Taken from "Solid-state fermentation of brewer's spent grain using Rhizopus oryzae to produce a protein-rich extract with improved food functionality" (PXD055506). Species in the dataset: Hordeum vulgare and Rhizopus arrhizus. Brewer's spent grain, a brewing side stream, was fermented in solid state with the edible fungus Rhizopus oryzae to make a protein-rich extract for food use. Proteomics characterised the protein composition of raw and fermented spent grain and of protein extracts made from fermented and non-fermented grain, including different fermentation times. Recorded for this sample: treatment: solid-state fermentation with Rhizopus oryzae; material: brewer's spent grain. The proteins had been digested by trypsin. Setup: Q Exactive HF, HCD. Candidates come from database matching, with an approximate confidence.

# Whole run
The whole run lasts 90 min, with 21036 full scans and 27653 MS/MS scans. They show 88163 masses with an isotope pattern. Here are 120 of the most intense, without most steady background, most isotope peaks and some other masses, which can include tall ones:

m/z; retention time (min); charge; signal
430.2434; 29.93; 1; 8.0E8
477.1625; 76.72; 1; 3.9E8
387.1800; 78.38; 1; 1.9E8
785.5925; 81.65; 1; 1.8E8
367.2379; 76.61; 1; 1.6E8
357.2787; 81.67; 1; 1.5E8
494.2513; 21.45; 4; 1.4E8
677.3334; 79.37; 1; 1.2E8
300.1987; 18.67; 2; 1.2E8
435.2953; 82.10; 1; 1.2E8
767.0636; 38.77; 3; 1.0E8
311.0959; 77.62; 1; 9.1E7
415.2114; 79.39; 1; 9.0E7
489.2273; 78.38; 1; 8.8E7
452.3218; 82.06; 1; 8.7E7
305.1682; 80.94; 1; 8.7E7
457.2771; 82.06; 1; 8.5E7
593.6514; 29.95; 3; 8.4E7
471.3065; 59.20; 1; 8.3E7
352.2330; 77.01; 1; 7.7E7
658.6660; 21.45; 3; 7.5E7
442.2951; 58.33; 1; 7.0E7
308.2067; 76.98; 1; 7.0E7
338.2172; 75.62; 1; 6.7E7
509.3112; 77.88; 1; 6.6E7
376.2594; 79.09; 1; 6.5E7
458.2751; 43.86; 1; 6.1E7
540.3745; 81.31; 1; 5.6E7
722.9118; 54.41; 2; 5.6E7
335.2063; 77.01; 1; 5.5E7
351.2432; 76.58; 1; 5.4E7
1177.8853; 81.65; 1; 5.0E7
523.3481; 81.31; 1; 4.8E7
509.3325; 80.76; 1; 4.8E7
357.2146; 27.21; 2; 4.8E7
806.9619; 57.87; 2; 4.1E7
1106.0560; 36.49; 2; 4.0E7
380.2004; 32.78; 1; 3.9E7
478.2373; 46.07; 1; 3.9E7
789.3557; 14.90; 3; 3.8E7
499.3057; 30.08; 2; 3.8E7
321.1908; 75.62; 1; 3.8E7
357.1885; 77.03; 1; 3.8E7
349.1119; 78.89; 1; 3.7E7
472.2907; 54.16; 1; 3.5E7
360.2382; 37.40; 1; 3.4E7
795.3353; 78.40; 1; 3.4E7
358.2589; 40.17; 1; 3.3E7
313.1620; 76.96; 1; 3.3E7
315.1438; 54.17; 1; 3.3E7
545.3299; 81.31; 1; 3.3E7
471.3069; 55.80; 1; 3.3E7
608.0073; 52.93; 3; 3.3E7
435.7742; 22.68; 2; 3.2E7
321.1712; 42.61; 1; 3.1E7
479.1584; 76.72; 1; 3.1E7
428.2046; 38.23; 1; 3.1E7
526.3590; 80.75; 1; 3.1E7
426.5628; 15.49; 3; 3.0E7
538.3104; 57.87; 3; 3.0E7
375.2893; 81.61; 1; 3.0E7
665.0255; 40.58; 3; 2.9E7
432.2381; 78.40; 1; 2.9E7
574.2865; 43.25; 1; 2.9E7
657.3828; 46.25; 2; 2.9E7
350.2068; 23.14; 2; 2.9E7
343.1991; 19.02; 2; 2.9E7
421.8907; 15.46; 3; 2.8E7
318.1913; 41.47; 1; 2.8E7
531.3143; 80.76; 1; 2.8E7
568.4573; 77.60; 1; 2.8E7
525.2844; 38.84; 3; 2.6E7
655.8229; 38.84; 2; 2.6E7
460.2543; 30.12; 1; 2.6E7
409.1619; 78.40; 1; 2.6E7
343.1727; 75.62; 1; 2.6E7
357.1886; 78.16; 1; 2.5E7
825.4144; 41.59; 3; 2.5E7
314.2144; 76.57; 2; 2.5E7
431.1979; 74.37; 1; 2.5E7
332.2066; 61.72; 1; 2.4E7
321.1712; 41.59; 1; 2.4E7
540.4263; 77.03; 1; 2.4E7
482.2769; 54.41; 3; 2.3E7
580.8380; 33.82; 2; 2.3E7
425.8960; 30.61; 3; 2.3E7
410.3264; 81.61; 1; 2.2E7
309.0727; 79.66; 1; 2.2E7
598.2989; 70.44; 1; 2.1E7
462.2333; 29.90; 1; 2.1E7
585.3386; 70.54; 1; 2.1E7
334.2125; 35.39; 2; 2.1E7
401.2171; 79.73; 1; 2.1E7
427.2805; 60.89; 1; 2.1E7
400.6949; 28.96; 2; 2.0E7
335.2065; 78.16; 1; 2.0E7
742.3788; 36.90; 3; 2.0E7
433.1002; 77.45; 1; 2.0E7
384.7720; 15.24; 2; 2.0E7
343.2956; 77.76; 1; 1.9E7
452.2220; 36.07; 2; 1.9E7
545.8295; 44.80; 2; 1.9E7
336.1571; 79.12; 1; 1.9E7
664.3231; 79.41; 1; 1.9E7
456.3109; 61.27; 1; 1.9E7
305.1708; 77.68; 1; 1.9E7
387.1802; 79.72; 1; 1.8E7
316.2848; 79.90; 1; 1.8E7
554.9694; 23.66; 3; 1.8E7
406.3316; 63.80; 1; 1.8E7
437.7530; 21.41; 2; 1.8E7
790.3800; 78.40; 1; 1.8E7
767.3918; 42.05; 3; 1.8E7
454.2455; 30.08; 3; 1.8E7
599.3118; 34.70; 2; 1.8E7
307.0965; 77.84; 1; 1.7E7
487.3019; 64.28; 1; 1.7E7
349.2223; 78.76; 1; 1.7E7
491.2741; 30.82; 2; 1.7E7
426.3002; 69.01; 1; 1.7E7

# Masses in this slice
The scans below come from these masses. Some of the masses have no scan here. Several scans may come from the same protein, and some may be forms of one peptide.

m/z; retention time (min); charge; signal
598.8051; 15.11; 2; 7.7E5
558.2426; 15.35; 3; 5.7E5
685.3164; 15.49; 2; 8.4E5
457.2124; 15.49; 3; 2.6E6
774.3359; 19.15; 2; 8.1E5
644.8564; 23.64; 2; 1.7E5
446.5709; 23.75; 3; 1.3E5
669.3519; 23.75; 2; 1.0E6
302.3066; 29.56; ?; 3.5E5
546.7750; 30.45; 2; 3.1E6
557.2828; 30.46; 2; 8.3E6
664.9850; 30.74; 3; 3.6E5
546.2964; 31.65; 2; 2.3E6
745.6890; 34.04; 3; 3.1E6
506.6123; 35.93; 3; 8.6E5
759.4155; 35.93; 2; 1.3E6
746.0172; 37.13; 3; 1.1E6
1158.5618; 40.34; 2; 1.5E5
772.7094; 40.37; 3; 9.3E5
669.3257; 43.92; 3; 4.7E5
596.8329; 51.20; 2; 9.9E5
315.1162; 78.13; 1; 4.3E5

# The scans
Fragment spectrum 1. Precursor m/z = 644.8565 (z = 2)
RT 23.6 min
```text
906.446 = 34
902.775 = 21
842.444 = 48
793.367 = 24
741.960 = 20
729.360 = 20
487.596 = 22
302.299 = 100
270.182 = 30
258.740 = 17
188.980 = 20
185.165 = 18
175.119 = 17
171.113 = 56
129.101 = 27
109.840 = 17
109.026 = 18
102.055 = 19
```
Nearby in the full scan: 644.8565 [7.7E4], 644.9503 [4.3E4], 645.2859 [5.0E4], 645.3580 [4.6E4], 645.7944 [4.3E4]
Suggested sequence: VAVILM(+15.99)AGGQGTR (confidence 0.90)
Interpreted peaks: 171.113 -> b2 | 175.119 -> y1 | 270.182 -> b3 | 729.360 -> y8-CH4SO | 793.367 -> y8 | 842.444 -> y9-CH4SO | 906.446 -> y9

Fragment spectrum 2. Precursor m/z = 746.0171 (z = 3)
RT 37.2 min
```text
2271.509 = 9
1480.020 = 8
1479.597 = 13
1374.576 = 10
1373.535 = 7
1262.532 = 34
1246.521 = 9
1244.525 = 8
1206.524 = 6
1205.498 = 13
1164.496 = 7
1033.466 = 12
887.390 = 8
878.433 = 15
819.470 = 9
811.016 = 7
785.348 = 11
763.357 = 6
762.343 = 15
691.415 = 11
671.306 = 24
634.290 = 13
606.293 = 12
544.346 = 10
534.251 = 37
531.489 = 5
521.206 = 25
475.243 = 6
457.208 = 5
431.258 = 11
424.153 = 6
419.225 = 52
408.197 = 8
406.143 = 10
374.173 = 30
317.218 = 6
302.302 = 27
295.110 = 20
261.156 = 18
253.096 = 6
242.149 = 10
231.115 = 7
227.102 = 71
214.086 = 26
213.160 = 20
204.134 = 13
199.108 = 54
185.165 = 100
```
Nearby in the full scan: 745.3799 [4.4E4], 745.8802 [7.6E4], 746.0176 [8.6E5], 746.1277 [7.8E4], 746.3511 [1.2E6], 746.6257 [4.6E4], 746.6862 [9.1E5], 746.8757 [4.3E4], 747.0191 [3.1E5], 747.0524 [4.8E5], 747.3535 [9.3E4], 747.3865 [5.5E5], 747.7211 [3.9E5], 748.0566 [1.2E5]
Suggested sequence: VIPEFM(+15.99)LQGGDFTNHN(+0.98)GTGGK (confidence 0.98)
Interpreted peaks: 185.165 -> a2 | 199.108 -> PE-CO internal | 204.134 -> y2 | 213.160 -> b2 | 227.102 -> PE internal | 242.149 -> LQ internal | 261.156 -> y3 | 295.110 -> FM(+15.99) internal | 374.173 -> PEF internal | 406.143 -> EFM(+15.99)-H2O internal | 408.197 -> FM(+15.99)L internal | 419.225 -> y5 | 424.153 -> EFM(+15.99) internal | 521.206 -> PEFM(+15.99) internal | 534.251 -> y6 | 634.290 -> PEFM(+15.99)L internal | 671.306 -> y7 | 762.343 -> PEFM(+15.99)LQ internal | 785.348 -> y8 | 1033.466 -> y10 | 1205.498 -> y12 | 1244.525 -> y13-H2O | 1262.532 -> y13

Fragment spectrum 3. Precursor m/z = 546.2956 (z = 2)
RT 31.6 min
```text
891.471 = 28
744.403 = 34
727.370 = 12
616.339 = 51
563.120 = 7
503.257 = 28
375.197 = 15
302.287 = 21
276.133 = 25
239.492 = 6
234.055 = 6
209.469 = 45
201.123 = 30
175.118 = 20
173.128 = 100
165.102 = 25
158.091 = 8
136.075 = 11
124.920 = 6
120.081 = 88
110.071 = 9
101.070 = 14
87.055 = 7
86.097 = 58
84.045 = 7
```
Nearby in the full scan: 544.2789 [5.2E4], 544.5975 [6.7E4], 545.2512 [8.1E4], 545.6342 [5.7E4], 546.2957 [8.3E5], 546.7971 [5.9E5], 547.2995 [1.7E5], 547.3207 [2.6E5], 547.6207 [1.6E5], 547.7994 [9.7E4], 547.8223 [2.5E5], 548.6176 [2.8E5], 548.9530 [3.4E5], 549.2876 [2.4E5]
Suggested sequence: SLFQLQAER (confidence 0.99)
Interpreted peaks: 84.045 -> immonium E-H2O | 86.097 -> immonium L/I | 101.070 -> immonium Q | 120.081 -> immonium F | 158.091 -> y1-NH3 | 173.128 -> a2 | 175.118 -> y1 | 201.123 -> b2 | 276.133 -> FQ internal | 375.197 -> y3 | 503.257 -> y4 | 616.339 -> y5 | 727.370 -> y6-NH3 | 744.403 -> y6 | 891.471 -> y7

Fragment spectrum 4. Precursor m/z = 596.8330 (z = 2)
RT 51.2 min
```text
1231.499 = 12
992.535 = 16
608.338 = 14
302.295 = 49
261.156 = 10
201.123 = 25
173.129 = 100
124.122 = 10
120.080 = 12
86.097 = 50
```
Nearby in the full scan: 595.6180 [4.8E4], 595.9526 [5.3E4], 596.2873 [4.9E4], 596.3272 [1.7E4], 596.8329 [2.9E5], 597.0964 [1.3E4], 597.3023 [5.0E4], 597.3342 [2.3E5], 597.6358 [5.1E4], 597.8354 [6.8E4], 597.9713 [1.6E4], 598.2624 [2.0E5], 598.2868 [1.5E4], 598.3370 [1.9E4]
Suggested sequence: SLGDLVSFLNK (confidence 0.90)
Interpreted peaks: 86.097 -> immonium L/I | 120.080 -> immonium F | 173.129 -> a2 | 201.123 -> b2 | 261.156 -> y2 | 608.338 -> y5 | 992.535 -> y9

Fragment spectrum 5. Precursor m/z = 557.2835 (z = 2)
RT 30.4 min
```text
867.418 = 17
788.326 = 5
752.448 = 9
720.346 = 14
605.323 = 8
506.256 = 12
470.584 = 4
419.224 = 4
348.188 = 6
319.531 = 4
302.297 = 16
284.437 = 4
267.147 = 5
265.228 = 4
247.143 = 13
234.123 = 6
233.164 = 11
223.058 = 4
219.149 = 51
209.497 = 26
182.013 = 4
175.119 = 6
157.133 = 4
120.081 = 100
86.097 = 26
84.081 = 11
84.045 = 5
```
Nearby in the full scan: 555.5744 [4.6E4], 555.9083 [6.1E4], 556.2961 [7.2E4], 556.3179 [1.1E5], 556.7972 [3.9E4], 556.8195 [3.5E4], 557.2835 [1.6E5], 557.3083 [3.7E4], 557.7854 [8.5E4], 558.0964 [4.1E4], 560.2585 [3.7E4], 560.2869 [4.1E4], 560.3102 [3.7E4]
Suggested sequence: VFFDVSANSK (confidence 0.99)
Interpreted peaks: 84.081 -> immonium K-NH3 | 120.081 -> immonium F | 219.149 -> a2 | 247.143 -> b2 | 348.188 -> y3 | 419.224 -> y4 | 506.256 -> y5 | 605.323 -> y6 | 720.346 -> y7 | 867.418 -> y8

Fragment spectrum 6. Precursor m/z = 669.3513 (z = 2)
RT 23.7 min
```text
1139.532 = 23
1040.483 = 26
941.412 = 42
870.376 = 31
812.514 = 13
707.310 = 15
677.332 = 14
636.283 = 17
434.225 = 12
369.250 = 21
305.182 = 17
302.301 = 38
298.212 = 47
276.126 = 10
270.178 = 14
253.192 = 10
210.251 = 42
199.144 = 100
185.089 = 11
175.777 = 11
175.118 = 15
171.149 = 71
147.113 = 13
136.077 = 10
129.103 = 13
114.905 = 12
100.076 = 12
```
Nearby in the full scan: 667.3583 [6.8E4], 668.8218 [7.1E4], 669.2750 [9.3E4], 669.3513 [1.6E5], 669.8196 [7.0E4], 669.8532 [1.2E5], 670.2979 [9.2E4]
Suggested sequence: VVVVAYASDEASK (confidence 0.99)
Interpreted peaks: 129.103 -> y1-H2O | 136.077 -> immonium Y | 147.113 -> y1 | 171.149 -> a2 | 199.144 -> b2 | 298.212 -> b3 | 305.182 -> y3 | 369.250 -> VVVA internal | 434.225 -> y4 | 636.283 -> y6 | 707.310 -> y7 | 870.376 -> y8 | 941.412 -> y9 | 1040.483 -> y10

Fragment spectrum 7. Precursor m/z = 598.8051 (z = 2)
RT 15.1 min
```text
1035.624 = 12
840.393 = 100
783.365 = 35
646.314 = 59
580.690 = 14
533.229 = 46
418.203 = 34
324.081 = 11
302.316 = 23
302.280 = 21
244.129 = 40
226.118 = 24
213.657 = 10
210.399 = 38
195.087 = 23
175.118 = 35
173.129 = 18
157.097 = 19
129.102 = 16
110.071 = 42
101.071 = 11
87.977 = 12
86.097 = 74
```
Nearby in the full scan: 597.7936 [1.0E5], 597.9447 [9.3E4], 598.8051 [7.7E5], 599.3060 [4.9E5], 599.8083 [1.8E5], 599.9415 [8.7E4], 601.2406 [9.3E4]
Suggested sequence: VGSIGHIDNER (confidence 0.99)
Interpreted peaks: 86.097 -> immonium L/I | 110.071 -> immonium H | 129.102 -> a2 | 157.097 -> b2 | 175.118 -> y1 | 195.087 -> GH internal | 226.118 -> b3-H2O | 244.129 -> b3 | 418.203 -> y3 | 533.229 -> y4 | 646.314 -> y5 | 783.365 -> y6 | 840.393 -> y7

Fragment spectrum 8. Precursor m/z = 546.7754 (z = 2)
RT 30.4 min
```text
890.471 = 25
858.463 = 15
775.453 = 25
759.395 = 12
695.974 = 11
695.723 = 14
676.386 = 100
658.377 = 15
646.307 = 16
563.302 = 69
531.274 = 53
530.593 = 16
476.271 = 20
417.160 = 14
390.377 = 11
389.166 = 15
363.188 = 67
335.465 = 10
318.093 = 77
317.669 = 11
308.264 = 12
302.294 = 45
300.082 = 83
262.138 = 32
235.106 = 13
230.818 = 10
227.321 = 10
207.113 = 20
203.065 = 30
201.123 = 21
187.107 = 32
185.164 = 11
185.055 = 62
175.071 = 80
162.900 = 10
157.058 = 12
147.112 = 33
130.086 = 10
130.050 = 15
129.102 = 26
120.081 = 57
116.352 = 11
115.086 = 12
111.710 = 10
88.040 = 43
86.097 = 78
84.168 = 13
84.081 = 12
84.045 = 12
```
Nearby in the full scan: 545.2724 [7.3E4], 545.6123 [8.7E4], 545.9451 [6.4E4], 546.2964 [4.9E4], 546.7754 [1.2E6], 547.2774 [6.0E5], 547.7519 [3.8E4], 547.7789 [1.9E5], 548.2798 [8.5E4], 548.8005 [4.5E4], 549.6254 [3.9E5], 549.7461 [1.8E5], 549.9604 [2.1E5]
Suggested sequence: DSDVLSLTDK (confidence 0.99)
Interpreted peaks: 84.081 -> immonium K-NH3 | 86.097 -> immonium L/I | 88.040 -> a1 | 129.102 -> y1-H2O | 130.086 -> y1-NH3 | 147.112 -> y1 | 175.071 -> a2 | 185.055 -> b2-H2O | 201.123 -> LS internal | 203.065 -> b2 | 262.138 -> y2 | 300.082 -> b3-H2O | 318.093 -> b3 | 363.188 -> y3 | 389.166 -> a4 | 417.160 -> b4 | 476.271 -> y4 | 563.302 -> y5 | 658.377 -> y6-H2O | 676.386 -> y6 | 775.453 -> y7 | 890.471 -> y8

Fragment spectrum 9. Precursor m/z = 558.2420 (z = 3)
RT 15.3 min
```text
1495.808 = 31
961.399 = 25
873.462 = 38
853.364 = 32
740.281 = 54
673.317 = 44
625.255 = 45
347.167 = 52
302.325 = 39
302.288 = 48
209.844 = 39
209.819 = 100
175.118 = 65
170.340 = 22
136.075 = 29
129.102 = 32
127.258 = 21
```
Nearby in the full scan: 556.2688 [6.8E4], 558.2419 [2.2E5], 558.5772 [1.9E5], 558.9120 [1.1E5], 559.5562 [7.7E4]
Suggested sequence: KAETNEM(+15.99)IDYDGDR (confidence 0.90)
Interpreted peaks: 136.075 -> immonium Y | 175.118 -> y1 | 347.167 -> y3 | 625.255 -> y5 | 673.317 -> b6 | 740.281 -> y6 | 853.364 -> y7

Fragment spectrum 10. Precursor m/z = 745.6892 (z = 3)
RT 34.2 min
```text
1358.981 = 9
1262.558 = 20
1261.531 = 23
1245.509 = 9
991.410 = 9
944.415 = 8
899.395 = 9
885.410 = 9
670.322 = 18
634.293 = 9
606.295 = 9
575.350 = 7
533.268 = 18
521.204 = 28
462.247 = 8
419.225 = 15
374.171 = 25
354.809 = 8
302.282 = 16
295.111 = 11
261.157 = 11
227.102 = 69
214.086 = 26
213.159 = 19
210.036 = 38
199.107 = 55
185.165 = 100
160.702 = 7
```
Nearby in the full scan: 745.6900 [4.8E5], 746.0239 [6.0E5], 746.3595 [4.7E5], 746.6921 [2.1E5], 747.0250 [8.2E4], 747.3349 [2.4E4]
Compared with scan 2, the neutral mass is about 0.98 Da lighter. Recurring here: scan 2's b2, y3 and y5. Moved by the same mass: scan 2's y6 to 533.268, y7 to 670.322, y13 to 1261.531.
Suggested sequence: VIPEFM(+15.99)LQGGDFTNHNGTGGK (confidence 0.90)
Interpreted peaks: 185.165 -> a2 | 213.159 -> b2 | 261.157 -> y3 | 374.171 -> PEF internal | 419.225 -> y5 | 521.204 -> PEFM(+15.99) internal | 533.268 -> y6 | 634.293 -> PEFM(+15.99)L internal | 670.322 -> y7 | 885.410 -> y9 | 1261.531 -> y13

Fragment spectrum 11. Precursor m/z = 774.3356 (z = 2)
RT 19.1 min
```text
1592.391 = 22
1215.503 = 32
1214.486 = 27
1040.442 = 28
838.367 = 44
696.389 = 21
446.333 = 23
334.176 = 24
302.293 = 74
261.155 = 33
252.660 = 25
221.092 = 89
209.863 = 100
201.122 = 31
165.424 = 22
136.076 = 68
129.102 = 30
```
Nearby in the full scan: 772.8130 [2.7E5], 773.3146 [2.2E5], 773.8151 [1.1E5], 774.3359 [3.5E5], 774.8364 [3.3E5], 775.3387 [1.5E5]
Suggested sequence: YGLSSSDGGGQYDNK (confidence 0.90)
Interpreted peaks: 129.102 -> y1-H2O | 136.076 -> immonium Y | 201.122 -> LS internal | 221.092 -> b2 | 261.155 -> y2 | 334.176 -> b3 | 838.367 -> y8 | 1214.486 -> y12

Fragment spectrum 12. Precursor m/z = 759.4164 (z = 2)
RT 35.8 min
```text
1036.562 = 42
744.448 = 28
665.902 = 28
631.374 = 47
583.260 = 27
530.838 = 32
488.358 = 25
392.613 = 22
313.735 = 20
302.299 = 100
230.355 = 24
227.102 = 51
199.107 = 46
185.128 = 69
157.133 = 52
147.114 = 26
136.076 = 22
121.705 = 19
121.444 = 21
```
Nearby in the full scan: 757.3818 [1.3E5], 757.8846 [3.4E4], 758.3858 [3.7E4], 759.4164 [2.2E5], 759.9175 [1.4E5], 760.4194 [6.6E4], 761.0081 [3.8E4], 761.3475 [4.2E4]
Suggested sequence: ALAPEYEIAATQLK (confidence 0.90)
Interpreted peaks: 136.076 -> immonium Y | 147.114 -> y1 | 157.133 -> a2 | 185.128 -> b2 | 199.107 -> PE-CO internal | 227.102 -> PE internal | 631.374 -> y6 | 744.448 -> y7 | 1036.562 -> y9

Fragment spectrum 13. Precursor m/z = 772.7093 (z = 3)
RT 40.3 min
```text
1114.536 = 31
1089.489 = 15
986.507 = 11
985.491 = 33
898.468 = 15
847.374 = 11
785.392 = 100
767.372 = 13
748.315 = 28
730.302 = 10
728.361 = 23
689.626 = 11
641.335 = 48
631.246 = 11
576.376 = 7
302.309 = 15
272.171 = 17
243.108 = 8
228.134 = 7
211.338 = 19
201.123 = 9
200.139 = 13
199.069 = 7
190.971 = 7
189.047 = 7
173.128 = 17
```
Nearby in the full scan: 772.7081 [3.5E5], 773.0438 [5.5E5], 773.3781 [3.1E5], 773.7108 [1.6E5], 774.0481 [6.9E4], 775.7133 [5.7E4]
Suggested sequence: VTEGM(+15.99)DVVQNIESLGSPNGTPR (confidence 0.99)
Interpreted peaks: 173.128 -> a2 | 200.139 -> VQ-CO internal | 201.123 -> b2 | 228.134 -> VQ internal | 243.108 -> QN internal | 272.171 -> y2 | 631.246 -> b6-H2O | 641.335 -> y6 | 728.361 -> y7 | 730.302 -> b7-H2O | 748.315 -> b7 | 767.372 -> y8-H2O | 785.392 -> y8 | 847.374 -> b8 | 898.468 -> y9 | 985.491 -> y10 | 1089.489 -> b10 | 1114.536 -> y11

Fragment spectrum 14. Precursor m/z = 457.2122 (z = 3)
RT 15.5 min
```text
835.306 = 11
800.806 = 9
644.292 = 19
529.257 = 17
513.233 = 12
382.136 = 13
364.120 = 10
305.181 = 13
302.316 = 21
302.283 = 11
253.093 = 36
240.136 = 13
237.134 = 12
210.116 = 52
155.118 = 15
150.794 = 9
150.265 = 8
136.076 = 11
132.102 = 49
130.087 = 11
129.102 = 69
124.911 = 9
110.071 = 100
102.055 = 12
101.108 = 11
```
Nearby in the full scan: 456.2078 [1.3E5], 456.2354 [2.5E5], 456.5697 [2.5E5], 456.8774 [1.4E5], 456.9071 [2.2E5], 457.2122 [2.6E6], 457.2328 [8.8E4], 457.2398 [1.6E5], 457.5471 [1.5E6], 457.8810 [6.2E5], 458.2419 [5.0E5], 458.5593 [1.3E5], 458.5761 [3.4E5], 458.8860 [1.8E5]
Suggested sequence: KEEAADNVHDEL (confidence 0.90)
Interpreted peaks: 101.108 -> a1 | 102.055 -> immonium E | 110.071 -> immonium H | 132.102 -> y1 | 237.134 -> VH internal | 240.136 -> b2-H2O | 253.093 -> HD internal | 382.136 -> HDE internal | 513.233 -> y4 | 529.257 -> b5 | 644.292 -> b6

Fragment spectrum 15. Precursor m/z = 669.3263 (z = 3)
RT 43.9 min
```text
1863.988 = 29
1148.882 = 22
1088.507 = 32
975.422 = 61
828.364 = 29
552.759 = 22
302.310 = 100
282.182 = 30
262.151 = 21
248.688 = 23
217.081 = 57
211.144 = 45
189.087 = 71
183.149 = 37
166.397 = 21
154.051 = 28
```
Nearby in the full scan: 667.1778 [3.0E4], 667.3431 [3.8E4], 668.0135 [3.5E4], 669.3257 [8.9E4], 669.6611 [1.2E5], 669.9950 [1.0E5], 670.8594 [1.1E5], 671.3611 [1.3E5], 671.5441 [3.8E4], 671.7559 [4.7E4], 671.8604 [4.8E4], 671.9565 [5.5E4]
Suggested sequence: SESGLPLAYLFHDNAESR (confidence 0.90)
Interpreted peaks: 183.149 -> LP-CO internal | 189.087 -> a2 | 211.144 -> LP internal | 217.081 -> b2 | 262.151 -> y2 | 282.182 -> PLA internal | 828.364 -> y7 | 975.422 -> y8 | 1088.507 -> y9

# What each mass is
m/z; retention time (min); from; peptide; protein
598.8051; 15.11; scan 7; VGSIGHIDNER; L-dopachrome isomerase (A0A9P6Y316)
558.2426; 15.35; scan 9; KAETNEM(+15.99)IDYDGDR; Protein disulfide-isomerase (A0A9P6YAY3)
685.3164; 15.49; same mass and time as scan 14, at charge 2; KEEAADNVHDEL; Protein disulfide-isomerase (A0A9P6YAY3)
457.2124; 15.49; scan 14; KEEAADNVHDEL; Protein disulfide-isomerase (A0A9P6YAY3)
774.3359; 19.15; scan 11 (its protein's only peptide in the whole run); YGLSSSDGGGQYDNK; Secreted protein (A0A9P7BWB2) (rests on one peptide)
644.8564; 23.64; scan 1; VAVILM(+15.99)AGGQGTR; UDP-N-acetylglucosamine diphosphorylase (A0A9P6YCR1)
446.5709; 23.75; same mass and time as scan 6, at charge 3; VVVVAYASDEASK; Protein disulfide-isomerase (A0A9P6YAY3)
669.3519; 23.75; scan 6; VVVVAYASDEASK; Protein disulfide-isomerase (A0A9P6YAY3)
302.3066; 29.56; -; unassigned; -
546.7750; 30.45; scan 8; DSDVLSLTDK; Protein disulfide-isomerase (A0A9P6YAY3)
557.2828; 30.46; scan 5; VFFDVSANSK; Peptidyl-prolyl cis-trans isomerase (A0A0S1TLZ7)
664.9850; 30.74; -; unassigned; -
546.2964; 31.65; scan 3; SLFQLQAER; UDP-N-acetylglucosamine diphosphorylase (A0A9P6YCR1)
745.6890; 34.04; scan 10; VIPEFM(+15.99)LQGGDFTNHNGTGGK; Peptidyl-prolyl cis-trans isomerase (A0A0S1TLZ7)
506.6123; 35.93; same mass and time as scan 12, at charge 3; ALAPEYEIAATQLK; Protein disulfide-isomerase (A0A9P6YAY3)
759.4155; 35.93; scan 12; ALAPEYEIAATQLK; Protein disulfide-isomerase (A0A9P6YAY3)
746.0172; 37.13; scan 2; VIPEFM(+15.99)LQGGDFTNHN(+0.98)GTGGK; Peptidyl-prolyl cis-trans isomerase (A0A0S1TLZ7)
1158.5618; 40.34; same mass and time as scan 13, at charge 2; VTEGM(+15.99)DVVQNIESLGSPNGTPR; Peptidyl-prolyl cis-trans isomerase (A0A0S1TLZ7)
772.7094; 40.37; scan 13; VTEGM(+15.99)DVVQNIESLGSPNGTPR; Peptidyl-prolyl cis-trans isomerase (A0A0S1TLZ7)
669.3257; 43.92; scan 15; SESGLPLAYLFHDNAESR; Protein disulfide-isomerase (A0A9P6YAY3)
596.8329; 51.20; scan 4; SLGDLVSFLNK; Protein disulfide-isomerase (A0A9P6YAY3)
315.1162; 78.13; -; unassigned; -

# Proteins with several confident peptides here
- Scans 1 and 3: 2 peptides of UDP-N-acetylglucosamine diphosphorylase (G6F51_005653, A0A9P6YCR1). These scans cover residues 113-125 and 144-152 of its 502 residues.
- Scans 2, 5, 10 and 13: 3 peptides of Peptidyl-prolyl cis-trans isomerase (G6F51_005332, A0A0S1TLZ7). These scans cover residues 6-15, 56-76 and 132-153 of its 164 residues.
- Scans 4, 6, 8, 9, 12, 14 and 15: 7 peptides of Protein disulfide-isomerase (G6F51_006443, A0A9P6YAY3). These scans cover residues 25-34, 60-73, 151-163, 247-264, 443-467 and 487-498 of its 498 residues.